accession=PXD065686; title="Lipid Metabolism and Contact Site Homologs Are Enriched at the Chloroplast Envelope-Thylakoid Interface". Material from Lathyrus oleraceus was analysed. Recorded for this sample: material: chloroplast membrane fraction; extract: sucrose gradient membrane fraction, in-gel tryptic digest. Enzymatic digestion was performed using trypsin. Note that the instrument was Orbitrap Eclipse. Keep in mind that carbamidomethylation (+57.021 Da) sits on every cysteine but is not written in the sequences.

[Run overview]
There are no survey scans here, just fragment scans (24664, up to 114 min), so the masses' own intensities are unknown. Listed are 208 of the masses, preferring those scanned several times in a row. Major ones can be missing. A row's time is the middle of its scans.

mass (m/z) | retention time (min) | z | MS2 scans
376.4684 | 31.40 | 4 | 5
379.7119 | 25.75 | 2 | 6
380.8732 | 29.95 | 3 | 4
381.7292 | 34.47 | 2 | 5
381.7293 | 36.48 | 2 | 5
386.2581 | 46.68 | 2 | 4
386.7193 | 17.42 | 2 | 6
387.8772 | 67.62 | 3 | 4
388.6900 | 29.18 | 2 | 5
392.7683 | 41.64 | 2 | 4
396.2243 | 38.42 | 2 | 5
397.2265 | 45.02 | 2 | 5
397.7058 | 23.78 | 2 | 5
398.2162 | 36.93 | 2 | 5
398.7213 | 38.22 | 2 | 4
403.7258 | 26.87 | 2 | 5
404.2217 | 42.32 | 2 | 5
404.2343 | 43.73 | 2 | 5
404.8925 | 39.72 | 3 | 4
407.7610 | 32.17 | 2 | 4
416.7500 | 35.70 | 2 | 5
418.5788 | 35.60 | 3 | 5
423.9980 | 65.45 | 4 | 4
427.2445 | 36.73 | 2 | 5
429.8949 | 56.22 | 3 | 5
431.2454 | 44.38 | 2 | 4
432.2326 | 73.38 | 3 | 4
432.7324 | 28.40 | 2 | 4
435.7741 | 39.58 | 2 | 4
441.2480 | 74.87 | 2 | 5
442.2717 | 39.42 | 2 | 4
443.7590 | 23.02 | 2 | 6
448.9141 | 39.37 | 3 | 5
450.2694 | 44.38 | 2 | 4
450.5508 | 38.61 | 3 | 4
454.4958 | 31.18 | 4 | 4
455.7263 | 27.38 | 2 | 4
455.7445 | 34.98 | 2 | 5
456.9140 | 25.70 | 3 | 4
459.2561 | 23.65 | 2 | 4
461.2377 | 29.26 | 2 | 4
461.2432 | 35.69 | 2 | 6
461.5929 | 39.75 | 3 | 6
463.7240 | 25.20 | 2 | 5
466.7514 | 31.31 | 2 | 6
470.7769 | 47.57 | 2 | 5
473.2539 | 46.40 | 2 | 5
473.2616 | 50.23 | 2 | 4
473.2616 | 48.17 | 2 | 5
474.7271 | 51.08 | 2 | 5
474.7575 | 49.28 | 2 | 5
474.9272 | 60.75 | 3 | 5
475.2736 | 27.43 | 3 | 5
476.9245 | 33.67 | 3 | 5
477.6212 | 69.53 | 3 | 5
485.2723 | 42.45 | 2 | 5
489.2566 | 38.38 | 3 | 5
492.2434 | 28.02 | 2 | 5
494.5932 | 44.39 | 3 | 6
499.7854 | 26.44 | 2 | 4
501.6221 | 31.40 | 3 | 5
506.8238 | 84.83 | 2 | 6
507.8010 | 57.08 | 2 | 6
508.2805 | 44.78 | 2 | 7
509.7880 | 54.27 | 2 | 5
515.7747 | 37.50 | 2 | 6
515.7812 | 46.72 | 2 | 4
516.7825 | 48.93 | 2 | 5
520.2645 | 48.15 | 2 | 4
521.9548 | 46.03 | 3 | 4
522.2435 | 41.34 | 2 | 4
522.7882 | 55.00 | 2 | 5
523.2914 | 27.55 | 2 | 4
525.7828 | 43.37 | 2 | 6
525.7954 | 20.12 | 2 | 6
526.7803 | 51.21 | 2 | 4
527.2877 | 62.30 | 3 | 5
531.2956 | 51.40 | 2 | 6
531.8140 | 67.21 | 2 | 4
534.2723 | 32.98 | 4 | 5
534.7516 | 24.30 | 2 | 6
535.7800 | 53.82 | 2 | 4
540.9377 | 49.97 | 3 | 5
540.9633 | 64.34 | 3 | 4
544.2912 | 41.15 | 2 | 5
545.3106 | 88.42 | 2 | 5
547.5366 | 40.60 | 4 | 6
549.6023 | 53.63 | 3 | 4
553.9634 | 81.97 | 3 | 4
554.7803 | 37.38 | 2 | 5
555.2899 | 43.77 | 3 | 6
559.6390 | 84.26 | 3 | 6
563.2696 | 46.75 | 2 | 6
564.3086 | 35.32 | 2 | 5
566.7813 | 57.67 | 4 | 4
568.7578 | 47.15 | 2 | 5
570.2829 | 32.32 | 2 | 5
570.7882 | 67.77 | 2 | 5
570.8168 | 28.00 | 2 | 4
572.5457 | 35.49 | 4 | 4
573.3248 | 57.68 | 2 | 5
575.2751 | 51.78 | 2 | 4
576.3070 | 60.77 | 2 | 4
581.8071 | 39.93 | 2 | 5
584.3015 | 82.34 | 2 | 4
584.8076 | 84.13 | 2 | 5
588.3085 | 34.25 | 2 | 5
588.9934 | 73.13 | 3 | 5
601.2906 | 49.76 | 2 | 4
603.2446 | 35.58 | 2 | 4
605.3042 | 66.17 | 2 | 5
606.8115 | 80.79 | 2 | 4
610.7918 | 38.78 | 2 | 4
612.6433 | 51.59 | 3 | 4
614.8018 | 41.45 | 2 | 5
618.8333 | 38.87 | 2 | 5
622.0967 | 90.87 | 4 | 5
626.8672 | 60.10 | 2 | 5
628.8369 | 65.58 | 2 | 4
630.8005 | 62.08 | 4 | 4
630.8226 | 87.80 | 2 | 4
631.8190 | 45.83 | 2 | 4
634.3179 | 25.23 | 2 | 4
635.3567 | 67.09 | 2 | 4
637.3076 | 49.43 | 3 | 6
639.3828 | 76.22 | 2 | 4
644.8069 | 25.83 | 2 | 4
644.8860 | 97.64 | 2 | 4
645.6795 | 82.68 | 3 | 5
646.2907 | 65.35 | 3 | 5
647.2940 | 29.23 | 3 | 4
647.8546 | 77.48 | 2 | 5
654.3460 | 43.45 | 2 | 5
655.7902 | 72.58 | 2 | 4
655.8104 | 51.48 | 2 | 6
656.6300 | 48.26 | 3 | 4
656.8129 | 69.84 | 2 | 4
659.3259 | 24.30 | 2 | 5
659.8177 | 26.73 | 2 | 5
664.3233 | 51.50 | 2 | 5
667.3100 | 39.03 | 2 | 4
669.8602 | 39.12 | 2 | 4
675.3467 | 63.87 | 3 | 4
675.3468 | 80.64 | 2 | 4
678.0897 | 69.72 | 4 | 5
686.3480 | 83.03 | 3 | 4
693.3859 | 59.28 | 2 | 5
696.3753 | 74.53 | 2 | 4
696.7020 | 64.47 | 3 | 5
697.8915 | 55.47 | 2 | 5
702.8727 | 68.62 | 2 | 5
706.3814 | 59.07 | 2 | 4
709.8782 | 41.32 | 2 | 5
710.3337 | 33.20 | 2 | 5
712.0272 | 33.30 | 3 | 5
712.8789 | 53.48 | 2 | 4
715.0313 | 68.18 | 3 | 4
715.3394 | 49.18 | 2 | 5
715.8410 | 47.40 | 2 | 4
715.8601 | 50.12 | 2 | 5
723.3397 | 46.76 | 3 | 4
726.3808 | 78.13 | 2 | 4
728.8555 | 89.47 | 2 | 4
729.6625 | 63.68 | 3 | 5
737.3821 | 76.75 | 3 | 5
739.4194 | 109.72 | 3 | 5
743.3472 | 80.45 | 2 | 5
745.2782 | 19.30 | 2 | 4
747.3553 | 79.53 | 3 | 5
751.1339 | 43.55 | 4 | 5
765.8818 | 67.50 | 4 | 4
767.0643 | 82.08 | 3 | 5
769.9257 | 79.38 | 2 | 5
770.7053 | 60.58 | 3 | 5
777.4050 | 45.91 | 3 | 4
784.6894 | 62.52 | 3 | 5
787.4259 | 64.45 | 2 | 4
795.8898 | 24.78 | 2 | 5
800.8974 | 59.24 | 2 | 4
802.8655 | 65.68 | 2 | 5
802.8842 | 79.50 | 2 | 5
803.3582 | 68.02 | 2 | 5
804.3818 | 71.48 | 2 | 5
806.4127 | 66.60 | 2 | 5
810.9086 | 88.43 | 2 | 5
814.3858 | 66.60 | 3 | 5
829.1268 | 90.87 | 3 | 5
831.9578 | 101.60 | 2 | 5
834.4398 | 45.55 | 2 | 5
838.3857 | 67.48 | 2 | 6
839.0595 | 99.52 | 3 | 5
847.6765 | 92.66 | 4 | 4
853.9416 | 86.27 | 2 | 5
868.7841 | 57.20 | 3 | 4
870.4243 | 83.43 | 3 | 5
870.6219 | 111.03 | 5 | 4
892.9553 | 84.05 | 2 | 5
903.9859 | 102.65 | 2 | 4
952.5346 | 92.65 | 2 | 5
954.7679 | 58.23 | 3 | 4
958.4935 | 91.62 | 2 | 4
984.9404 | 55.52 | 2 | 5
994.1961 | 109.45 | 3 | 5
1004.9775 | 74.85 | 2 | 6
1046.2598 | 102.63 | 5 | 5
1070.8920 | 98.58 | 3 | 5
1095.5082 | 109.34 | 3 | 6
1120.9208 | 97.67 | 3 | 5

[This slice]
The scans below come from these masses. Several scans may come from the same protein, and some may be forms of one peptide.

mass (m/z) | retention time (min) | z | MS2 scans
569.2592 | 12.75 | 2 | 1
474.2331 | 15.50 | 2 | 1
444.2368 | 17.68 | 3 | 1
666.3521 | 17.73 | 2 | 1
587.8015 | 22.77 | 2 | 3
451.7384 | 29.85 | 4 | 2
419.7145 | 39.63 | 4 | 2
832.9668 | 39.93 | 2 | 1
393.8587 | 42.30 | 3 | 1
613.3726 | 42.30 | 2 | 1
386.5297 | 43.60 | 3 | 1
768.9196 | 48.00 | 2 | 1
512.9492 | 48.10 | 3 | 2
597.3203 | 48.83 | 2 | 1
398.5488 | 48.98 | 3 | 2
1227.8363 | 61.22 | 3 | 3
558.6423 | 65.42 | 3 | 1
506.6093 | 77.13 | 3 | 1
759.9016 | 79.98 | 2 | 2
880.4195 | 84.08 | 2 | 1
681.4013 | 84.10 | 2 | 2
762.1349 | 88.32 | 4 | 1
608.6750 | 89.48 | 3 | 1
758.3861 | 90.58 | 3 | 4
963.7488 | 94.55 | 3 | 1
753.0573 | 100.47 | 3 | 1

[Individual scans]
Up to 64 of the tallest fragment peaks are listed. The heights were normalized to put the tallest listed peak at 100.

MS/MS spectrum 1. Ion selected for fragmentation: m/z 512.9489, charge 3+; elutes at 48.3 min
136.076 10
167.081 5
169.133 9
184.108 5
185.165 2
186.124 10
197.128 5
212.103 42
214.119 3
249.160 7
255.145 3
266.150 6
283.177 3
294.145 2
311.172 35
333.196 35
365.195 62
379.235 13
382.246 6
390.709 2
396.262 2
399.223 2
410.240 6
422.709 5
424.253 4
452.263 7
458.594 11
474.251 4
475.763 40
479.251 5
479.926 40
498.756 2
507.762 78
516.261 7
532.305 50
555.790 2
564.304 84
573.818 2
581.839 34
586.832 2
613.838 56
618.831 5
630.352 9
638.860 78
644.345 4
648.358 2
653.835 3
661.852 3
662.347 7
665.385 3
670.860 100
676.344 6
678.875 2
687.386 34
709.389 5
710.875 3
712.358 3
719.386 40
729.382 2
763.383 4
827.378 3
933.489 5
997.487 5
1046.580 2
Possible identities:
* VPNVIGLDGRPM[+15.9949]PR	99%
Fragment annotation: y4+ 516.261, y6+ 729.382, y6++ 365.195, y7++ 422.709, y8++ 479.251, y9++ 507.762, y10++ 564.304, y11++ 613.838, y12++ 670.860, y13++ 719.386, y13+++ 479.926, b2+ 197.128, b3+ 311.172, b4+ 410.240, y2-NH3+ 255.145, y4-CH4SO+ 452.263, y6-CH4SO+ 665.385, y6-NH3+ 712.358, y6-CH4SO++ 333.196, y7-NH3+ 827.378, y7-CH4SO++ 390.709, y9-NH3+ 997.487, y9-CH4SO++ 475.763, y9-H2O++ 498.756, y10-CH4SO++ 532.305, y10-NH3++ 555.790, y11-CH4SO++ 581.839, y12-CH4SO++ 638.860, y12-H2O++ 661.852, y12-NH3++ 662.347, y13-CH4SO++ 687.386, y13-NH3++ 710.875, b3-NH3+ 294.145, a2+ 169.133, a3+ 283.177, a4+ 382.246, int(PN-CO) 184.108, int(NV-CO) 186.124, int(PN) 212.103, int(NV) 214.119, int(IGLD) 399.223, int(PNVI) 424.253

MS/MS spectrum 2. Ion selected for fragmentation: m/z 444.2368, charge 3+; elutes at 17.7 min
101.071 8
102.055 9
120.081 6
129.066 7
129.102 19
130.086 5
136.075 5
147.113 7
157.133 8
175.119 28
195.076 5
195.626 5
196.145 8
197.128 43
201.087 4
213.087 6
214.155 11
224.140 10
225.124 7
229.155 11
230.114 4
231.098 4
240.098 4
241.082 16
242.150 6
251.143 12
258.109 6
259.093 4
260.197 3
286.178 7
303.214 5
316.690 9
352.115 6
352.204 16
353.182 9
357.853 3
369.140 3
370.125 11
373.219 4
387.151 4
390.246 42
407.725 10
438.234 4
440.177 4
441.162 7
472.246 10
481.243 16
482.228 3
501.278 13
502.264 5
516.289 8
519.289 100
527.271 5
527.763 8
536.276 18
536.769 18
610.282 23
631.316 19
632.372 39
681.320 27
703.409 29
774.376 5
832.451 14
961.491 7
Possible identities:
* QLQEEAIESKR	99%
Fragment annotation: y1+ 175.119, y2+ 303.214, y3+ 390.246, y3++ 195.626, y4+ 519.289, y5+ 632.372, y5++ 316.690, y6+ 703.409, y6++ 352.204, y7+ 832.451, y8+ 961.491, b2+ 242.150, y3-NH3+ 373.219, y4-H2O+ 501.278, y4-NH3+ 502.264, y4-H2O++ 251.143, y7-H2O++ 407.725, y8-H2O++ 472.246, y9-H2O++ 536.276, y9-NH3++ 536.769, b2-H2O+ 224.140, b2-NH3+ 225.124, b3-NH3+ 353.182, b4-NH3+ 482.228, b5-H2O+ 610.282, b6-H2O+ 681.320, a1+ 101.071, a2+ 214.155, precursor-H2O+++ 438.234, int(EA) 201.087, int(QE-CO) 230.114, int(EE-CO) 231.098, int(QE-H2O) 240.098, int(EE-H2O) 241.082, int(QE) 258.109, int(EE) 259.093, int(QEE-H2O) 369.140, int(QEE) 387.151, immonium E 102.055

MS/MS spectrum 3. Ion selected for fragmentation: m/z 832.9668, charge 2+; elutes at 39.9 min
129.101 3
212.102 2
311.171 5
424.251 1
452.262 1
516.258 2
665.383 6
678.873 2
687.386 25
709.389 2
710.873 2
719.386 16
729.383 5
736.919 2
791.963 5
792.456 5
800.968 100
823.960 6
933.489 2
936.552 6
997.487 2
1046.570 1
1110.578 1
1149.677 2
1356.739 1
Relative to scan 1, this peptide measures about 128.09 Da heavier. Recurring here: that scan's y4+, y6+ and y13++.
Possible identities:
* KVPNVIGLDGRPM[+15.9949]PR	60%
Fragment annotation: y4+ 516.258, y6+ 729.383, y13++ 719.386, b9+ 936.552, b11+ 1149.677, y4-CH4SO+ 452.262, y6-CH4SO+ 665.383, y9-NH3+ 997.487, y10-NH3+ 1110.578, y13-CH4SO++ 687.386, y13-NH3++ 710.873, precursor-CH4SO++ 800.968, precursor-H2O++ 823.960, int(VPN) 311.171

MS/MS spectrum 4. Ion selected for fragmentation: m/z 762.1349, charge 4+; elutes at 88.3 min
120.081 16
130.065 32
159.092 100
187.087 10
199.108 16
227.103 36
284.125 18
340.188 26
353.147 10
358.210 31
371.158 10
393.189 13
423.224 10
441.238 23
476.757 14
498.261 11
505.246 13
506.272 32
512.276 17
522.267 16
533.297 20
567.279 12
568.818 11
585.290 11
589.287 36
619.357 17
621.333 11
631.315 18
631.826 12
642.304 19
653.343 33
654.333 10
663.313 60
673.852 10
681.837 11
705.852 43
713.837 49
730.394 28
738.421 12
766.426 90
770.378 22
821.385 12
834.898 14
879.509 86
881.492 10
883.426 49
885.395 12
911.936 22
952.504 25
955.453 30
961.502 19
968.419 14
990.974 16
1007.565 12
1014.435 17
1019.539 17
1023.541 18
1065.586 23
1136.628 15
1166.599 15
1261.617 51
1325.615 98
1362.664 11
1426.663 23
Possible identities:
* IPSHALFLWASGPELTPTLEQDHM[+15.9949]PNK	99%
Fragment annotation: y3+ 358.210, y4+ 505.246, y5+ 642.304, y7+ 885.395, y8+ 1014.435, y11+ 1325.615, y11++ 663.313, y12+ 1426.663, y12++ 713.837, y13++ 770.378, y14++ 834.898, y15++ 883.426, y15+++ 589.287, y16++ 911.936, y17++ 955.453, y18++ 990.974, b5+ 506.272, b6+ 619.357, b7+ 766.426, b8+ 879.509, b9+ 1065.586, b9++ 533.297, b10+ 1136.628, b10++ 568.818, y11-CH4SO++ 631.315, y12-CH4SO+ 1362.664, y12-CH4SO++ 681.837, y22-H2O++ 1261.617, int(TP) 199.108, int(PE) 227.103, int(GPE) 284.125, int(PEL) 340.188, int(SGPE) 371.158, int(PSHA) 393.189, int(PELT) 441.238, int(PSHALF) 653.343, immonium F 120.081, immonium W 159.092

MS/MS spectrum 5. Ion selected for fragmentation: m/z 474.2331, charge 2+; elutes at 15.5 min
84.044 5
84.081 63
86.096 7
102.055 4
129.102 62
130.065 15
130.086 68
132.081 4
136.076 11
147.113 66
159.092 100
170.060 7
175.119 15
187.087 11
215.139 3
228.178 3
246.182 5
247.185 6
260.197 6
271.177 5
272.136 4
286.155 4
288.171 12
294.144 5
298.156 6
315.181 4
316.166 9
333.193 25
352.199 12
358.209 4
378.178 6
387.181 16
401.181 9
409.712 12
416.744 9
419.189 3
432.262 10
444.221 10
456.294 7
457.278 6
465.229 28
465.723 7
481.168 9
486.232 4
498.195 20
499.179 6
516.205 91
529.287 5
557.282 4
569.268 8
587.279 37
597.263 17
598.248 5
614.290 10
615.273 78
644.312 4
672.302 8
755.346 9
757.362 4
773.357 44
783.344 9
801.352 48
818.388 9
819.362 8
Possible identities:
* EDRDVWK	99%
Fragment annotation: y1+ 147.113, y2+ 333.193, y3+ 432.262, y5++ 352.199, y6++ 409.712, b3+ 401.181, b4+ 516.205, b5+ 615.273, b6+ 801.352, y1-H2O+ 129.102, y1-NH3+ 130.086, y2-H2O+ 315.181, y2-NH3+ 316.166, b4-H2O+ 498.195, b4-NH3+ 499.179, b5-H2O+ 597.263, b5-NH3+ 598.248, b6-H2O+ 783.344, a1+ 102.055, a5+ 587.279, a6+ 773.357, precursor-H2O++ 465.229, precursor-NH3++ 465.723, int(DR) 272.136, int(VW) 286.155, int(DRDV) 486.232, int(RDVW) 557.282, immonium E-H2O 84.044, immonium K-NH3 84.081, immonium W 159.092

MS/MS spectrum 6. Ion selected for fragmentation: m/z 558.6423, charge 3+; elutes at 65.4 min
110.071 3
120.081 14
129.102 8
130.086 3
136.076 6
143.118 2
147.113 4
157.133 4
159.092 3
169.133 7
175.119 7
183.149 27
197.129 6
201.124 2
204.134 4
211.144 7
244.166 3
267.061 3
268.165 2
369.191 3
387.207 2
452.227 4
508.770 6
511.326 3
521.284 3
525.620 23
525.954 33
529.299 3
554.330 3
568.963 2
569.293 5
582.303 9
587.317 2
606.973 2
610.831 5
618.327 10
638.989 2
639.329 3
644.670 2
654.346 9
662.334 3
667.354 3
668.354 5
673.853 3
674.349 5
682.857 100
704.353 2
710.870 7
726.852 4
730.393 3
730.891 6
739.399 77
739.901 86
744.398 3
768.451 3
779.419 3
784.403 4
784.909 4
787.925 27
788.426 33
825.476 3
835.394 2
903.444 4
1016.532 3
Possible identities:
* VPLGSYNTGPPFLRR	99%
Fragment annotation: y1+ 175.119, y9++ 529.299, y10++ 610.831, y11++ 654.346, y12++ 682.857, y13++ 739.399, y14++ 787.925, y14+++ 525.620, b2+ 197.129, y6-NH3+ 768.451, y7-NH3+ 825.476, y12-H2O++ 673.853, y12-NH3++ 674.349, y13-H2O++ 730.393, y13-NH3++ 730.891, y14-NH3++ 779.419, a2+ 169.133, int(PL-CO) 183.149, int(PL) 211.144, int(PLG) 268.165, immonium F 120.081, immonium Y 136.076, y14+++ isotope 525.954, y13++ isotope 739.901, y14++ isotope 788.426

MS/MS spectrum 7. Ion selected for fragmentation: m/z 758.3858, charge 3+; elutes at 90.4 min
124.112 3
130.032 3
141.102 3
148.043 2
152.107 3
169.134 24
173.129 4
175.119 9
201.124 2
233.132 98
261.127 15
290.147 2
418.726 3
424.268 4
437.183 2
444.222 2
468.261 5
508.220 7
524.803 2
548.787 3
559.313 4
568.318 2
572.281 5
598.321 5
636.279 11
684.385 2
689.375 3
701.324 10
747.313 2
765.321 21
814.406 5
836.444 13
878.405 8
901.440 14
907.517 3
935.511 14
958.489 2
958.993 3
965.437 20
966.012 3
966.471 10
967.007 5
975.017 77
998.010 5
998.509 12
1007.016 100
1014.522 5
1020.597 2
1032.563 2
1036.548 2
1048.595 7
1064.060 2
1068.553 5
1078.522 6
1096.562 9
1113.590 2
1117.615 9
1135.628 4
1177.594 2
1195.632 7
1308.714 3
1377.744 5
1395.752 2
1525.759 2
Possible identities:
* M[+15.9949]IPGLRPWEVLSIEQAM[+15.9949]DR	99%
Fragment annotation: y1+ 175.119, y2+ 290.147, y3+ 437.183, y4+ 508.220, y5+ 636.279, y6+ 765.321, y7+ 878.405, y8+ 965.437, y9+ 1078.522, y10+ 1177.594, y16++ 958.489, y17++ 1007.016, b2+ 261.127, b6+ 684.385, b9+ 1096.562, b9++ 548.787, b10+ 1195.632, b10++ 598.321, b11+ 1308.714, b12+ 1395.752, y4-CH4SO+ 444.222, y5-CH4SO+ 572.281, y6-CH4SO+ 701.324, y6-H2O+ 747.313, y7-CH4SO+ 814.406, y8-CH4SO+ 901.440, y9-CH4SO+ 1014.522, y10-CH4SO+ 1113.590, y13-CH4SO+ 1525.759, y17-CH4SO++ 975.017, y17-H2O++ 998.010, y17-NH3++ 998.509, b9-CH4SO+ 1032.563, b12-H2O+ 1377.744, b12-H2O++ 689.375, a2+ 233.132, int(LS-CO) 173.129, int(LS) 201.124, int(PGLR) 424.268, y16++ isotope 958.993

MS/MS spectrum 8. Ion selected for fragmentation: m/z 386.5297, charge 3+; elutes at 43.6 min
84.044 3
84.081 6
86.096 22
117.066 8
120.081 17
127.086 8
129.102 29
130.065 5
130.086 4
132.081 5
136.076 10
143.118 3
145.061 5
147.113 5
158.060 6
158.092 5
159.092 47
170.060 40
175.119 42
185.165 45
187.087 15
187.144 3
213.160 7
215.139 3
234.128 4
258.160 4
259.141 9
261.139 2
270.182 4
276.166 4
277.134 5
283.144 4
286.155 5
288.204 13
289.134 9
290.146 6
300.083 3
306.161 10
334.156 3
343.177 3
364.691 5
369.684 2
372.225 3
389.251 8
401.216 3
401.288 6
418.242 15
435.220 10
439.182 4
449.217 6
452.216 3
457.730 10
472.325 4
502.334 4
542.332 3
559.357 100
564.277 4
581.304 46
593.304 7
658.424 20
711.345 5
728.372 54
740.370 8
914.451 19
Possible identities:
* SGVWFYKDR	99%
Fragment annotation: y1+ 175.119, y2+ 290.146, y3+ 418.242, y4+ 581.304, y5+ 728.372, y5++ 364.691, y6+ 914.451, y6++ 457.730, b2+ 145.061, y1-NH3+ 158.092, y3-NH3+ 401.216, y4-NH3+ 564.277, y5-NH3+ 711.345, y6-NH3++ 449.217, a2+ 117.066, int(GVW) 343.177, immonium K-NH3 84.081, immonium F 120.081, immonium Y 136.076, immonium W 159.092

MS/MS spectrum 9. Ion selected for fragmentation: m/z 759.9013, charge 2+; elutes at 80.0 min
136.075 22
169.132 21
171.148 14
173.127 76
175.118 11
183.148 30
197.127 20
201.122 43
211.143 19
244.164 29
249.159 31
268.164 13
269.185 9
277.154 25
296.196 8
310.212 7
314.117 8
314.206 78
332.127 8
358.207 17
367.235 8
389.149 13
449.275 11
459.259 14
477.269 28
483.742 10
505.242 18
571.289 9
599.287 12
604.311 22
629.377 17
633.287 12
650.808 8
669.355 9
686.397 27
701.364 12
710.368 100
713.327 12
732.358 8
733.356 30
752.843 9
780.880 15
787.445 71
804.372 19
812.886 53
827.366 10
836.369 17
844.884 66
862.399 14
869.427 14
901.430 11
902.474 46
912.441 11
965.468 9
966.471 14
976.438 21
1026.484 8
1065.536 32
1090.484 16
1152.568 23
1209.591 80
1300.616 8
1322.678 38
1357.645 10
Against scan 6, the neutral mass is about 155.12 Da lighter. Recurring here: that scan's b2+ and y1+. Shifted by that mass, divided by the ion's charge: scan 6's y14++ to 710.368 (y13++ here).
Possible identities:
* VPLGSYN[+0.9840]TGPPFLR	99%
Fragment annotation: y1+ 175.118, y5+ 629.377, y6+ 686.397, y7+ 787.445, y8+ 902.474, y9+ 1065.536, y10+ 1152.568, y11+ 1209.591, y12+ 1322.678, y13++ 710.368, b2+ 197.127, b3+ 310.212, b4+ 367.235, b7+ 732.358, y13-H2O++ 701.364, a2+ 169.132, int(PLG) 268.164, int(PLGSYN[+0.9840]) 633.287, immonium Y 136.075

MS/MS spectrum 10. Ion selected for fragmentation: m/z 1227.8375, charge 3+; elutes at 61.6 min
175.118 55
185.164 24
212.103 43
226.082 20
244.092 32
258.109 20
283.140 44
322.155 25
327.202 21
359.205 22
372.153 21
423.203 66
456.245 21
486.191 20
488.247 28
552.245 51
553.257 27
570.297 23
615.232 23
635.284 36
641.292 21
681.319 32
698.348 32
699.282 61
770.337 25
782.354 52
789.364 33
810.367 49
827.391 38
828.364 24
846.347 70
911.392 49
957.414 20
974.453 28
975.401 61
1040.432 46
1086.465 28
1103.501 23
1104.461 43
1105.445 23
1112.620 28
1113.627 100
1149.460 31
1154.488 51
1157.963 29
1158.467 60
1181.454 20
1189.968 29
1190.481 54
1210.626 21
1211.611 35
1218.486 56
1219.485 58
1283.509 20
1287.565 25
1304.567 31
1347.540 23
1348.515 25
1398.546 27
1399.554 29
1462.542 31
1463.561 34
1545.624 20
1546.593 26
Possible identities:
* VLNENQEFESNPNATEQEM[+15.9949]NENEEFM[+31.9898]ETMR	20%
* VLNENQEFESNPNATEQEM[+15.9949]NENEEFMETM[+31.9898]R	15%
Fragment annotation for the leading candidate: y1+ 175.118, y5+ 699.282, y6+ 846.347, y7+ 975.401, y9+ 1218.486, y10+ 1347.540, b3+ 327.202, b4+ 456.245, b5+ 570.297, b6+ 698.348, b7+ 827.391, b8+ 974.453, b9+ 1103.501, b11+ 1304.567, b5-NH3+ 553.257, b6-NH3+ 681.319, b7-NH3+ 810.367, b8-NH3+ 957.414, b9-NH3+ 1086.465, b11-NH3+ 1287.565, a2+ 185.164, int(PNA) 283.140, int(ENQ) 372.153, int(PNATEQ) 641.292, y9+ isotope 1219.485

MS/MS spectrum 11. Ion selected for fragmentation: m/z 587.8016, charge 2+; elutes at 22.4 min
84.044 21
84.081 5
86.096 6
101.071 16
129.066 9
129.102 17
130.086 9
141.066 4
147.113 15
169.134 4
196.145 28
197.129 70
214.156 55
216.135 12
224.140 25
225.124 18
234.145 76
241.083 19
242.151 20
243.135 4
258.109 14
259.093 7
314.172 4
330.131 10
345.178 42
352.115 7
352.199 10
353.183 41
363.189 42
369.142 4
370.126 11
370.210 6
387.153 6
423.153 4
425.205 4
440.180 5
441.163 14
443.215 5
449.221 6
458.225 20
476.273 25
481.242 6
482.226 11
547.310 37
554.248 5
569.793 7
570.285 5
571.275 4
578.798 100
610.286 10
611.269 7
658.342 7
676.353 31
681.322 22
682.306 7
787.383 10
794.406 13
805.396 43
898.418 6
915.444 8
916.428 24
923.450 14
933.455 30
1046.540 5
Against scan 2, the neutral mass is about 156.10 Da lighter. Recurring here: scan 2's b2+. Moved by the same mass: that scan's y2+ to 147.113 (y1+ here), y3+ to 234.145 (y2+ here), y4+ to 363.189 (y3+ here), y5+ to 476.273 (y4+ here), y6+ to 547.310 (y5+ here).
Possible identities:
* QLQEEAIESK	99%
Fragment annotation: y1+ 147.113, y2+ 234.145, y3+ 363.189, y4+ 476.273, y5+ 547.310, y6+ 676.353, y7+ 805.396, y8+ 933.455, y9+ 1046.540, b2+ 242.151, b3+ 370.210, y1-H2O+ 129.102, y1-NH3+ 130.086, y2-H2O+ 216.135, y3-H2O+ 345.178, y6-H2O+ 658.342, y7-H2O+ 787.383, y8-H2O+ 915.444, y8-NH3+ 916.428, y8-H2O++ 458.225, b2-H2O+ 224.140, b2-NH3+ 225.124, b3-H2O+ 352.199, b3-NH3+ 353.183, b4-H2O+ 481.242, b4-NH3+ 482.226, b5-H2O+ 610.286, b5-NH3+ 611.269, b6-H2O+ 681.322, b6-NH3+ 682.306, b7-H2O+ 794.406, b8-H2O+ 923.450, a1+ 101.071, a2+ 214.156, precursor-H2O++ 578.798, int(EE-H2O) 241.083, int(IE) 243.135, int(QE) 258.109, int(EE) 259.093, int(EAI) 314.172, int(EEA) 330.131, int(QEE-H2O) 369.142, int(QEE) 387.153, int(EEAI) 443.215, immonium E-H2O 84.044, immonium K-NH3 84.081, immonium L/I 86.096

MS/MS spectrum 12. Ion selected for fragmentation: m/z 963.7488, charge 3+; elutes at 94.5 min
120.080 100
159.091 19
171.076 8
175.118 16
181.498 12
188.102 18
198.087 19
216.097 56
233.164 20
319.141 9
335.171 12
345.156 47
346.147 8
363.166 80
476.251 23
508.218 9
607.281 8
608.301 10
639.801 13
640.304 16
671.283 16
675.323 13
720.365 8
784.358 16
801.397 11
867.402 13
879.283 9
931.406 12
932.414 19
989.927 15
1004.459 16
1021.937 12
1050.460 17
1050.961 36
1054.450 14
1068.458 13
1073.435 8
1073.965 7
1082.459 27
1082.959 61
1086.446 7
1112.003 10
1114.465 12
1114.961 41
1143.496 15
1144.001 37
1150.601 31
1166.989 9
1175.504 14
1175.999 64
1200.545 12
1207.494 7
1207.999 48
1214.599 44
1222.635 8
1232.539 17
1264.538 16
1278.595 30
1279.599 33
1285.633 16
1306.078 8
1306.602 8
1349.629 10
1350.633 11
Possible identities:
* NTFIWGEDM[+15.9949]DEWAPIHM[+31.9898]IYGMER	20%
* NTFIWGEDM[+15.9949]DEWAPIHMIYGM[+31.9898]ER	10%
Fragment annotation for the leading candidate: y1+ 175.118, y7+ 931.406, y8+ 1068.458, y10+ 1278.595, y10++ 639.801, y11+ 1349.629, y11++ 675.323, y18++ 1114.465, y19++ 1207.494, b2+ 216.097, b3+ 363.166, b4+ 476.251, y5-H2O++ 319.141, y18-CH4SO++ 1082.459, y19-CH4SO++ 1175.504, b2-H2O+ 198.087, b3-H2O+ 345.156, a2+ 188.102, a3+ 335.171, immonium F 120.080, immonium W 159.091, y10++ isotope 640.304, y18-CH4SO++ isotope 1082.959, y10+ isotope 1279.599, y11+ isotope 1350.633

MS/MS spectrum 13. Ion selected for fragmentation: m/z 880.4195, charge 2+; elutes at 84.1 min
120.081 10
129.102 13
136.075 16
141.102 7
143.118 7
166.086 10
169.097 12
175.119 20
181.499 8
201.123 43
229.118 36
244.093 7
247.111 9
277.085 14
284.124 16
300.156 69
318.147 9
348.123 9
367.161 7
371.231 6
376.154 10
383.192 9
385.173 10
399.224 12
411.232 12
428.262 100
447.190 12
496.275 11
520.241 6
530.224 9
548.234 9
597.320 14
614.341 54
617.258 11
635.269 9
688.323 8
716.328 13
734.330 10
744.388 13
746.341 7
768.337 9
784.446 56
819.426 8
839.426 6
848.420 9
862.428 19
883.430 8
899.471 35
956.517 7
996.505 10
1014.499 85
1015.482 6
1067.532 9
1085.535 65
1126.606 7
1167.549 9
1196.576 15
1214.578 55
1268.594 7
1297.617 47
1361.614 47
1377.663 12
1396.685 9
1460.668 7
Possible identities:
* DLAVM[+15.9949]EAN[+0.9840]DGIWPGVR	99%
Fragment annotation: y1+ 175.119, y4+ 428.262, y5+ 614.341, y7+ 784.446, y8+ 899.471, y9+ 1014.499, y10+ 1085.535, y11+ 1214.578, y12+ 1361.614, b2+ 229.118, b3+ 300.156, b4+ 399.224, b7+ 746.341, y4-NH3+ 411.232, y10-H2O+ 1067.532, y11-H2O+ 1196.576, y12-CH4SO+ 1297.617, y13-CH4SO+ 1396.685, a2+ 201.123, a4+ 371.231, precursor-CH4SO++ 848.420, int(VM[+15.9949]) 247.111, int(M[+15.9949]E) 277.085, int(AVM[+15.9949]) 318.147, int(M[+15.9949]EA) 348.123, int(VM[+15.9949]E) 376.154, int(AVM[+15.9949]E) 447.190

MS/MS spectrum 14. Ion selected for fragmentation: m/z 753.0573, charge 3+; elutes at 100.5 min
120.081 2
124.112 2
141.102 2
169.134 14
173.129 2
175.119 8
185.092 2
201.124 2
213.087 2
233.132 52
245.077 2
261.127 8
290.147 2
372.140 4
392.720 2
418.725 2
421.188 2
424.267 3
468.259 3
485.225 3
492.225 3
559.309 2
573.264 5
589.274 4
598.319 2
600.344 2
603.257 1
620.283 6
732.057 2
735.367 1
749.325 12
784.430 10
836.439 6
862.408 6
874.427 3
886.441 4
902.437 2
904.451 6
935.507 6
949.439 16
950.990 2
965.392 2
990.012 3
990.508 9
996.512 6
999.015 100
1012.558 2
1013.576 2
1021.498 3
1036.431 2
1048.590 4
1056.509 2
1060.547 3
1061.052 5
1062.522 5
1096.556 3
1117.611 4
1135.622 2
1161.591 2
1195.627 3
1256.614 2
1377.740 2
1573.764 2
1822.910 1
Against scan 7, the neutral mass is about 15.99 Da lighter. The peaks in common include that scan's b2+, b9+, b10+, b10++, y1+ and y2+. Moved by the same mass: that scan's y3+ to 421.188, y4+ to 492.225, y5+ to 620.283, y6+ to 749.325, y7+ to 862.408.
Possible identities:
* M[+15.9949]IPGLRPWEVLSIEQAMDR	99%
Fragment annotation: y1+ 175.119, y2+ 290.147, y3+ 421.188, y4+ 492.225, y5+ 620.283, y6+ 749.325, y7+ 862.408, y8+ 949.439, y9+ 1062.522, y10+ 1161.591, y13+ 1573.764, y17++ 999.015, b2+ 261.127, b9+ 1096.556, b10+ 1195.627, b10++ 598.319, y5-NH3+ 603.257, y17-H2O++ 990.012, y17-NH3++ 990.508, b12-H2O+ 1377.740, a2+ 233.132, int(LS-CO) 173.129, int(LS) 201.124, int(PGLR) 424.267

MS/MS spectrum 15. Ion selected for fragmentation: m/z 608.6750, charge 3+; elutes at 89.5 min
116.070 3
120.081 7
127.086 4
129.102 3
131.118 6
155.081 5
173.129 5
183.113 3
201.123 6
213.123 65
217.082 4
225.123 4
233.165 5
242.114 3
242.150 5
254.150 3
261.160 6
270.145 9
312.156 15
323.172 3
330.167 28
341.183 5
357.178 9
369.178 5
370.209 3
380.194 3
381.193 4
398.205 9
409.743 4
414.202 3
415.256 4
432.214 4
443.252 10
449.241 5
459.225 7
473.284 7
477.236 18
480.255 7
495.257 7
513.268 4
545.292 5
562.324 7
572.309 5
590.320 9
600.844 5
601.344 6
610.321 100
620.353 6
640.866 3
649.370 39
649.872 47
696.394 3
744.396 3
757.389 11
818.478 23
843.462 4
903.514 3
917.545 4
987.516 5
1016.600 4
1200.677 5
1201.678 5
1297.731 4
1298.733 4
Possible identities:
* LQN[+0.9840]GIPPWVPLKGFEK	85%
Fragment annotation: y7+ 818.478, y7++ 409.743, y8+ 917.545, y10+ 1200.677, y10++ 600.844, y11+ 1297.731, y11++ 649.370, b2+ 242.150, b3+ 357.178, b4+ 414.202, y1-H2O+ 129.102, b2-NH3+ 225.123, immonium F 120.081, y10++ isotope 601.344, y11++ isotope 649.872, y10+ isotope 1201.678, y11+ isotope 1298.733

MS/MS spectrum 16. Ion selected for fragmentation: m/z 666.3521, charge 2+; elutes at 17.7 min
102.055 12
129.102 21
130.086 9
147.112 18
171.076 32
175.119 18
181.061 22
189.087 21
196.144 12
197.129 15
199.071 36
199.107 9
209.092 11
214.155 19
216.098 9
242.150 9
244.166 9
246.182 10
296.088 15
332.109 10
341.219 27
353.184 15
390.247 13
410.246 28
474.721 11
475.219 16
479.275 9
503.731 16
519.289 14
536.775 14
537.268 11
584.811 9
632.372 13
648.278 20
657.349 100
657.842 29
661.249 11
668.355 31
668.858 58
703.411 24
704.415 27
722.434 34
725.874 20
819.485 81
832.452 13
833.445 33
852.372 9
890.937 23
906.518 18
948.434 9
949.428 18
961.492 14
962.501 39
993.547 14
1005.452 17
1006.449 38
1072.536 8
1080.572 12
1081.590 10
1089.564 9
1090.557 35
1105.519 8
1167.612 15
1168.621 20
Possible identities:
* QLQEEAIESKR via the M+1 peak	98%
Fragment annotation: y1+ 175.119, y3+ 390.247, y4+ 519.289, y5+ 632.372, y6+ 703.411, y7+ 832.452, y8+ 961.492, y9+ 1089.564, b2+ 242.150, y9-NH3+ 1072.536, b3-NH3+ 353.184, a2+ 214.155, immonium E 102.055, y6+ isotope 704.415, y8+ isotope 962.501

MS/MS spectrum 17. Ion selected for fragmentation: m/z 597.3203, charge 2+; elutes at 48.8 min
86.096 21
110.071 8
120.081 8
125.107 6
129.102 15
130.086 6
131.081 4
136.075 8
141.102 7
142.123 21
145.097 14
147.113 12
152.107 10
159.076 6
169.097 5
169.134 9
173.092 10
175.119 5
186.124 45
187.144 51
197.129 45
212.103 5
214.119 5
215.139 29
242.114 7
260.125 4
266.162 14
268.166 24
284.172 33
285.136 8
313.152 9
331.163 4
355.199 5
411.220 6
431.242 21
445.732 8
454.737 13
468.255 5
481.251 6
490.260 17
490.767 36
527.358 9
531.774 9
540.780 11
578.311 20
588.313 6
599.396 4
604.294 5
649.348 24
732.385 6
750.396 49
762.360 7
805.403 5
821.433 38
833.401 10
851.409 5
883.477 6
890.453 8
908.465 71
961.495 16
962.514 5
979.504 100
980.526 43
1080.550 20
Possible identities:
* LTASATAFFHK	99%
Fragment annotation: y1+ 147.113, y2+ 284.172, y3+ 431.242, y4+ 578.311, y5+ 649.348, y6+ 750.396, y7+ 821.433, y7++ 411.220, y8+ 908.465, y8++ 454.737, y9+ 979.504, y9++ 490.260, y10+ 1080.550, y10++ 540.780, b2+ 215.139, y1-H2O+ 129.102, y1-NH3+ 130.086, y2-H2O+ 266.162, y6-H2O+ 732.385, y8-H2O+ 890.453, y8-H2O++ 445.732, y9-H2O+ 961.495, y9-H2O++ 481.251, y10-H2O++ 531.774, b2-H2O+ 197.129, b3-H2O+ 268.166, b4-H2O+ 355.199, a2+ 187.144, precursor-H2O++ 588.313, int(AS-CO) 131.081, int(TA-CO) 145.097, int(AS) 159.076, int(TA) 173.092, int(TAS-H2O) 242.114, int(TAS) 260.125, int(FH) 285.136, int(TASA) 331.163, immonium L/I 86.096, immonium H 110.071, immonium F 120.081

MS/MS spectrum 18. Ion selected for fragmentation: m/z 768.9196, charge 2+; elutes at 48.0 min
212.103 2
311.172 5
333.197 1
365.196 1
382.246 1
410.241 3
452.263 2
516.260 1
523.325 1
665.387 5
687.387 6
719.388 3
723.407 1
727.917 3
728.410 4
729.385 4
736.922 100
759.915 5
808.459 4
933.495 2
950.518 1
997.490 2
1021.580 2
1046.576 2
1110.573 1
The same neutral mass as scan 1, in a different charge state and at about the same time. Recurring here: scan 1's b3+, b4+, y4+, y6+ and y13++.
Possible identities:
* VPNVIGLDGRPM[+15.9949]PR	90%
Fragment annotation: y4+ 516.260, y6+ 729.385, y13++ 719.388, b3+ 311.172, b4+ 410.241, b5+ 523.325, b8+ 808.459, b10+ 1021.580, y4-CH4SO+ 452.263, y6-CH4SO+ 665.387, y9-CH4SO+ 950.518, y9-NH3+ 997.490, y10-NH3+ 1110.573, y13-CH4SO++ 687.387, a4+ 382.246, precursor-CH4SO++ 736.922, precursor-H2O++ 759.915

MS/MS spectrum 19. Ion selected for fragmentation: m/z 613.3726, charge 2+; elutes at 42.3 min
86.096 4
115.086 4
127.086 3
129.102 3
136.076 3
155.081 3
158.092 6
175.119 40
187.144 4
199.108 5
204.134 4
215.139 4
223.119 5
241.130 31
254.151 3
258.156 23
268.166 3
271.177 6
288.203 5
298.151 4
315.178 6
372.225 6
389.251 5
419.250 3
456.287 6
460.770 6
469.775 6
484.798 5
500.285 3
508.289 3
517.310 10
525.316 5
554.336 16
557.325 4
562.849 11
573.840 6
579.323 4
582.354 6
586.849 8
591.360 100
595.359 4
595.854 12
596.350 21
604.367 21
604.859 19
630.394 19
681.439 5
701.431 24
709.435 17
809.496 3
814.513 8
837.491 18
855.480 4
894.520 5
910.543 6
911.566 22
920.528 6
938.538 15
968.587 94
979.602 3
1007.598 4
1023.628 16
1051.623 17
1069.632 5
Possible identities:
* TRGPLALQTLR	99%
Fragment annotation: y1+ 175.119, y2+ 288.203, y3+ 389.251, y4+ 517.310, y5+ 630.394, y6+ 701.431, y7+ 814.513, y8+ 911.566, y8++ 456.287, y9+ 968.587, y9++ 484.798, y10++ 562.849, b2+ 258.156, b3+ 315.178, b5+ 525.316, b6+ 596.350, b7+ 709.435, b8+ 837.491, b8++ 419.250, b9+ 938.538, b9++ 469.775, b10+ 1051.623, y1-NH3+ 158.092, y2-NH3+ 271.177, y3-NH3+ 372.225, y4-NH3+ 500.285, y10-NH3++ 554.336, b2-NH3+ 241.130, b3-NH3+ 298.151, b5-NH3+ 508.289, b6-NH3+ 579.323, b9-H2O+ 920.528, b9-H2O++ 460.770, a7+ 681.439, a8+ 809.496, a9+ 910.543, a10+ 1023.628, precursor-H2O++ 604.367, precursor-NH3++ 604.859, int(GP-CO) 127.086, int(GP) 155.081, int(TL-CO) 187.144, int(TL) 215.139, int(GPL) 268.166, immonium L/I 86.096

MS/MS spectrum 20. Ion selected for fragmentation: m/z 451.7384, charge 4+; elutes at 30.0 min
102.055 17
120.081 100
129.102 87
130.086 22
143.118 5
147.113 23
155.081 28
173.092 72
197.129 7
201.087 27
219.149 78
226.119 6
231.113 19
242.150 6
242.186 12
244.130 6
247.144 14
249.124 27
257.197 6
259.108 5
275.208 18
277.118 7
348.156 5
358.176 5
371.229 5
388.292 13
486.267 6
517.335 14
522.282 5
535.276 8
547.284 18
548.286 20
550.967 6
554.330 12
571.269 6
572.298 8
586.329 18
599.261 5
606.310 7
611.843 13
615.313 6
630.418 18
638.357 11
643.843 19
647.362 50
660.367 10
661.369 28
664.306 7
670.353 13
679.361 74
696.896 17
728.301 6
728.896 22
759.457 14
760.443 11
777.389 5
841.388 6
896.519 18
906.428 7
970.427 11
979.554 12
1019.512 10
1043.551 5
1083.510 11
Possible identities:
* AEFVADKM[+15.9949]HEIELKK	99%
Fragment annotation: y1+ 147.113, y2+ 275.208, y3+ 388.292, y4+ 517.335, y5+ 630.418, y6+ 759.457, y7+ 896.519, y8+ 1043.551, y8++ 522.282, y9++ 586.329, y10++ 643.843, y11++ 679.361, y12++ 728.896, y12+++ 486.267, b2+ 201.087, b3+ 348.156, y1-H2O+ 129.102, y1-NH3+ 130.086, y2-H2O+ 257.197, y6-H2O++ 371.229, y8-CH4SO+ 979.554, y9-CH4SO++ 554.330, y10-CH4SO++ 611.843, y11-CH4SO++ 647.362, y11-H2O++ 670.353, y12-CH4SO++ 696.896, a2+ 173.092, int(FV-CO) 219.149, int(LK) 242.186, int(DK) 244.130, int(FV) 247.144, int(EF-CO) 249.124, int(EF-H2O) 259.108, int(EF) 277.118, immonium E 102.055, immonium F 120.081

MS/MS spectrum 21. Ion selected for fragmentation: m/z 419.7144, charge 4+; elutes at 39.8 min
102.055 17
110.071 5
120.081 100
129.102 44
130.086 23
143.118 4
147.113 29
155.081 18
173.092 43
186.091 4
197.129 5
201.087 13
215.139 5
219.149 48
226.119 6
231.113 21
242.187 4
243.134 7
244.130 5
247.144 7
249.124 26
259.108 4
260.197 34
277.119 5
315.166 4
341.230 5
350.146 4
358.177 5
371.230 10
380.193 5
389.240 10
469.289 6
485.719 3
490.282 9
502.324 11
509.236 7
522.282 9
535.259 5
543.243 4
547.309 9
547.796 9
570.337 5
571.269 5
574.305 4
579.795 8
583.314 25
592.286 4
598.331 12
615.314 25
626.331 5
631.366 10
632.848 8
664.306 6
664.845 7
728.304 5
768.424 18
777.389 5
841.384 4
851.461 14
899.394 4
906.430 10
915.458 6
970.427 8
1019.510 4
Against scan 20, the neutral mass is about 128.10 Da lighter. Shared peaks include that scan's b2+ and y1+. Moved by the same mass: that scan's y3+ to 260.197 (y2+ here), y4+ to 389.240 (y3+ here), y5+ to 502.324 (y4+ here), y6+ to 631.366 (y5+ here), y7+ to 768.424 (y6+ here).
Possible identities:
* AEFVADKM[+15.9949]HEIELK	99%
Fragment annotation: y1+ 147.113, y2+ 260.197, y3+ 389.240, y4+ 502.324, y5+ 631.366, y6+ 768.424, y7+ 915.458, y8++ 522.282, y9++ 579.795, y10++ 615.314, y11++ 664.845, b2+ 201.087, y1-H2O+ 129.102, y1-NH3+ 130.086, y2-H2O+ 242.187, y3-H2O+ 371.230, y7-CH4SO+ 851.461, y8-CH4SO++ 490.282, y9-CH4SO++ 547.796, y10-CH4SO++ 583.314, y11-CH4SO++ 632.848, a2+ 173.092, int(EI-CO) 215.139, int(FV-CO) 219.149, int(EI) 243.134, int(DK) 244.130, int(FV) 247.144, int(EF-CO) 249.124, int(EF-H2O) 259.108, int(EF) 277.119, int(ADK) 315.166, int(HEI) 380.193, int(HEIE) 509.236, immonium E 102.055, immonium H 110.071, immonium F 120.081

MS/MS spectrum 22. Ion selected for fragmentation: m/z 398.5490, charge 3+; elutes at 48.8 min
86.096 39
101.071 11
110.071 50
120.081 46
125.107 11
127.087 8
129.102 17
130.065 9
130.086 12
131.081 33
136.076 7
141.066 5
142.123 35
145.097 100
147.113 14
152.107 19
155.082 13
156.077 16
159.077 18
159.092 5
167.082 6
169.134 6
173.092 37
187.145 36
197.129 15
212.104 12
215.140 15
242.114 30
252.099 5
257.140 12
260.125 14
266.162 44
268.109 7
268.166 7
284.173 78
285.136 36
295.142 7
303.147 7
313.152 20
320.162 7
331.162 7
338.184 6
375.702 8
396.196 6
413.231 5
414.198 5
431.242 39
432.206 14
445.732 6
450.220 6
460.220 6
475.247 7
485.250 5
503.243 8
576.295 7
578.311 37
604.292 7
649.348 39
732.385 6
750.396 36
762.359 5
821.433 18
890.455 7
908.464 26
Same neutral mass as scan 17, at another charge and at about the same time. Recurring here: scan 17's y1+, y2+, y3+, y4+, y5+, y6+, y7+ and y8+.
Possible identities:
* LTASATAFFHK	99%
Fragment annotation: y1+ 147.113, y2+ 284.173, y3+ 431.242, y4+ 578.311, y5+ 649.348, y6+ 750.396, y6++ 375.702, y7+ 821.433, y8+ 908.464, b2+ 215.140, y1-H2O+ 129.102, y1-NH3+ 130.086, y2-H2O+ 266.162, y3-H2O+ 413.231, y6-H2O+ 732.385, y8-H2O+ 890.455, y8-H2O++ 445.732, b2-H2O+ 197.129, b3-H2O+ 268.166, a2+ 187.145, int(AS-CO) 131.081, int(AS-H2O) 141.066, int(TA-CO) 145.097, int(TA-H2O) 155.082, int(AS) 159.077, int(TA) 173.092, int(TAS-H2O) 242.114, int(FH-CO) 257.140, int(TAS) 260.125, int(FH) 285.136, int(TAF) 320.162, int(TASA) 331.162, int(FFH) 432.206, int(AFFH) 503.243, immonium L/I 86.096, immonium H 110.071, immonium F 120.081

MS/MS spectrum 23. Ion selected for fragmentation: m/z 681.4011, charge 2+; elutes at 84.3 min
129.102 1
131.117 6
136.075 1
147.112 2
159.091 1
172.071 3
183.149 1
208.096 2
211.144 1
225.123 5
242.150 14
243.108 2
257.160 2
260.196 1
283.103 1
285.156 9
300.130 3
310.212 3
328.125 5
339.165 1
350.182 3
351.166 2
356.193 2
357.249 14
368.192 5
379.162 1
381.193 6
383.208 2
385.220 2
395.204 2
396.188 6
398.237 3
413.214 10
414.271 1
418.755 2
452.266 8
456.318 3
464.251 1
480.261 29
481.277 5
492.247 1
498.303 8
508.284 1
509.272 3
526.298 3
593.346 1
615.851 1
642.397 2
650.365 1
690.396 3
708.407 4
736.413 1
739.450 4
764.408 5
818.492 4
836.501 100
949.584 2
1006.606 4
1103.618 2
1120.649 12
Possible identities:
* LQNGIPPWVPLK	99%
Fragment annotation: y1+ 147.112, y2+ 260.196, y3+ 357.249, y4+ 456.318, y5+ 642.397, y6+ 739.450, y7+ 836.501, y7++ 418.755, y8+ 949.584, y9+ 1006.606, y10+ 1120.649, b2+ 242.150, b3+ 356.193, b4+ 413.214, b5+ 526.298, y1-H2O+ 129.102, y10-NH3+ 1103.618, b2-NH3+ 225.123, b3-NH3+ 339.165, b4-H2O+ 395.204, b4-NH3+ 396.188, b5-H2O+ 508.284, b5-NH3+ 509.272, a4+ 385.220, a5+ 498.303, int(NG) 172.071, int(IP-CO) 183.149, int(IP) 211.144, int(QN) 243.108, int(NGI) 285.156, int(QNG) 300.130, int(VPL) 310.212, int(PPW) 381.193, int(PWV) 383.208, int(PPWV) 480.261, int(PWVPL) 593.346, int(PPWVPL) 690.396, immonium W 159.091

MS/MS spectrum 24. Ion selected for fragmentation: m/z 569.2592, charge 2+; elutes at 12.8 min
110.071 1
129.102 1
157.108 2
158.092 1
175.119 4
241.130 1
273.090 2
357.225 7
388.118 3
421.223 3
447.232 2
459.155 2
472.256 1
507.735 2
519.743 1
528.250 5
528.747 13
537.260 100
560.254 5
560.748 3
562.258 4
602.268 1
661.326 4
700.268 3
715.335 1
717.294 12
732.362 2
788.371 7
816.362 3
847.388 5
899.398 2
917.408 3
Possible identities:
* RW[+15.9949]NEDVM[+15.9949]R	70%
Fragment annotation: y1+ 175.119, y3+ 421.223, b4+ 602.268, b5+ 717.294, b6+ 816.362, y1-H2O+ 157.108, y1-NH3+ 158.092, y3-CH4SO+ 357.225, y6-CH4SO+ 715.335, y7-CH4SO+ 917.408, b5-NH3+ 700.268, b7-CH4SO+ 899.398, a6+ 788.371, precursor-CH4SO++ 537.260, precursor-H2O++ 560.254, precursor-NH3++ 560.748

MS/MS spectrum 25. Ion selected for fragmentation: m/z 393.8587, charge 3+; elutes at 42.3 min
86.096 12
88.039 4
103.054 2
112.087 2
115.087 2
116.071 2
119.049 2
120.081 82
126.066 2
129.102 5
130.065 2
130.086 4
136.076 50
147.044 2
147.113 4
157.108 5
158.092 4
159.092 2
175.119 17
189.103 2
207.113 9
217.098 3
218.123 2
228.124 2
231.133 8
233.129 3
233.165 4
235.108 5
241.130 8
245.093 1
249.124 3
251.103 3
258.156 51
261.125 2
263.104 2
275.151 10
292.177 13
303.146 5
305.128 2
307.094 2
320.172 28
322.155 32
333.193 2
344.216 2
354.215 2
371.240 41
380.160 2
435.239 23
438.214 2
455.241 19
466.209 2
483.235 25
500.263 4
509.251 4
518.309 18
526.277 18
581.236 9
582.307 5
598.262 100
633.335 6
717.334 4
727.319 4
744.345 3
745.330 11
Possible identities:
* RYYDFIM[+15.9949]R	99%
Fragment annotation: y1+ 175.119, y2+ 322.155, y3+ 435.239, y3++ 218.123, y4+ 582.307, b2+ 320.172, b3+ 483.235, b4+ 598.262, b5+ 745.330, y1-H2O+ 157.108, y1-NH3+ 158.092, y2-CH4SO+ 258.156, y2-NH3+ 305.128, y3-CH4SO+ 371.240, y4-CH4SO+ 518.309, y5-CH4SO+ 633.335, b2-NH3+ 303.146, b3-NH3+ 466.209, b4-NH3+ 581.236, b5-H2O+ 727.319, a2+ 292.177, a3+ 455.241, a5+ 717.334, int(DF-CO) 235.108, int(IM[+15.9949]) 261.125, int(DF) 263.104, immonium L/I 86.096, immonium D 88.039, immonium R-NH3 112.087, immonium F 120.081, immonium Y 136.076

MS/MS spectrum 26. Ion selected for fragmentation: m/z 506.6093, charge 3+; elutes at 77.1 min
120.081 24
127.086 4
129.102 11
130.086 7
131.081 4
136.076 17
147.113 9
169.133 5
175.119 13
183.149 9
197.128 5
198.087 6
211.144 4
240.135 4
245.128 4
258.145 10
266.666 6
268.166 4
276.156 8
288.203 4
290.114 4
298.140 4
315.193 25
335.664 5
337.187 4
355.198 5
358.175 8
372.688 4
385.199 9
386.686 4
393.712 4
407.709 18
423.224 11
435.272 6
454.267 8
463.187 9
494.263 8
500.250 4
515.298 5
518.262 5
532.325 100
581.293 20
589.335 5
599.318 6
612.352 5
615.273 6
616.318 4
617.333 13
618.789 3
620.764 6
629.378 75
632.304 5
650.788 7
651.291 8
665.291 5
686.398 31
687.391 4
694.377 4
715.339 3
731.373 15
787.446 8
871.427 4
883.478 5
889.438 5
Compared with scan 9, the neutral mass is about 0.98 Da lighter. Recurring here: that scan's b2+, y1+, y5+, y6+ and y7+. Moved by the same mass: that scan's b7+ to 731.373.
Possible identities:
* VPLGSYNTGPPFLR	99%
Fragment annotation: y1+ 175.119, y2+ 288.203, y3+ 435.272, y4+ 532.325, y4++ 266.666, y5+ 629.378, y5++ 315.193, y6+ 686.398, y7+ 787.446, b2+ 197.128, b5+ 454.267, b6+ 617.333, b7+ 731.373, b9+ 889.438, y4-NH3+ 515.298, y5-NH3+ 612.352, y8-H2O+ 883.478, b6-H2O+ 599.318, b9-H2O+ 871.427, a2+ 169.133, a6+ 589.335, int(PL-CO) 183.149, int(PL) 211.144, int(LGS-H2O) 240.135, int(PF) 245.128, int(LGS) 258.145, int(PLG) 268.166, int(PLGS) 355.198, int(PLGSY) 518.262, int(PLGSYN) 632.304, immonium F 120.081, immonium Y 136.076

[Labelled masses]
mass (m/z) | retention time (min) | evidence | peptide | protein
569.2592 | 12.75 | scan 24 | RW[+15.9949]NEDVM[+15.9949]R (uncertain) | GYF domain-containing protein (A0A9D4VXE0), if the peptide is right
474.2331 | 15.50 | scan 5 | EDRDVWK | GYF domain-containing protein (A0A9D4VXE0)
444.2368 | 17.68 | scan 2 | QLQEEAIESKR | GYF domain-containing protein (A0A9D4VXE0)
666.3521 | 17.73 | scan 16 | QLQEEAIESKR via the M+1 peak | GYF domain-containing protein (A0A9D4VXE0)
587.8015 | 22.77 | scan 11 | QLQEEAIESK | GYF domain-containing protein (A0A9D4VXE0)
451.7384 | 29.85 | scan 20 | AEFVADKM[+15.9949]HEIELKK | GYF domain-containing protein (A0A9D4VXE0)
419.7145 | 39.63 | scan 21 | AEFVADKM[+15.9949]HEIELK | GYF domain-containing protein (A0A9D4VXE0)
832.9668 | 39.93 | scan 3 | KVPNVIGLDGRPM[+15.9949]PR (uncertain) | GYF domain-containing protein (A0A9D4VXE0), if the peptide is right
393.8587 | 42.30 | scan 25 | RYYDFIM[+15.9949]R | GYF domain-containing protein (A0A9D4VXE0)
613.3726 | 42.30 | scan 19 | TRGPLALQTLR | GYF domain-containing protein (A0A9D4VXE0)
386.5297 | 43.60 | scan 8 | SGVWFYKDR | GYF domain-containing protein (A0A9D4VXE0)
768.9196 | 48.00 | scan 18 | VPNVIGLDGRPM[+15.9949]PR | GYF domain-containing protein (A0A9D4VXE0)
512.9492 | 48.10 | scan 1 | VPNVIGLDGRPM[+15.9949]PR | GYF domain-containing protein (A0A9D4VXE0)
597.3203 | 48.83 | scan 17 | LTASATAFFHK | GYF domain-containing protein (A0A9D4VXE0)
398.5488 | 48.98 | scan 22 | LTASATAFFHK | GYF domain-containing protein (A0A9D4VXE0)
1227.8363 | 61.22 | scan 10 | VLNENQEFESNPNATEQEM[+15.9949]NENEEFM[+31.9898]ETMR (only a guess) | GYF domain-containing protein (A0A9D4VXE0), if the peptide is right
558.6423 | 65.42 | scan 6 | VPLGSYNTGPPFLRR | GYF domain-containing protein (A0A9D4VXE0)
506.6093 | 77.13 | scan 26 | VPLGSYNTGPPFLR | GYF domain-containing protein (A0A9D4VXE0)
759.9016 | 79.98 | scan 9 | VPLGSYN[+0.9840]TGPPFLR | GYF domain-containing protein (A0A9D4VXE0)
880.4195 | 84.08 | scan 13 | DLAVM[+15.9949]EAN[+0.9840]DGIWPGVR | GYF domain-containing protein (A0A9D4VXE0)
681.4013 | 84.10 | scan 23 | LQNGIPPWVPLK | GYF domain-containing protein (A0A9D4VXE0)
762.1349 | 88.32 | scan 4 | IPSHALFLWASGPELTPTLEQDHM[+15.9949]PNK | GYF domain-containing protein (A0A9D4VXE0)
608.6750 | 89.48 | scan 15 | LQN[+0.9840]GIPPWVPLKGFEK | GYF domain-containing protein (A0A9D4VXE0)
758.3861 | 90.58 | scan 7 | M[+15.9949]IPGLRPWEVLSIEQAM[+15.9949]DR | GYF domain-containing protein (A0A9D4VXE0)
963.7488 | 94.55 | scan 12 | NTFIWGEDM[+15.9949]DEWAPIHM[+31.9898]IYGMER (only a guess) | GYF domain-containing protein (A0A9D4VXE0), if the peptide is right
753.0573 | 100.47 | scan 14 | M[+15.9949]IPGLRPWEVLSIEQAMDR | GYF domain-containing protein (A0A9D4VXE0)

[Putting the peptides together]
- Scans 1, 2, 4, 5, 6, 7, 8, 9, 11, 13, 14, 15, 16, 17, 18, 19, 20, 21, 22, 23, 25 and 26: 17 peptides of GYF domain-containing protein (KIW84_076767, A0A9D4VXE0). These scans cover residues 168-182, 190-196, 198-211, 262-278, 282-292, 334-360, 365-375, 377-419, 432-450 and 460-474 of its 544 residues. Scans 3, 10, 12 and 24 may belong here too.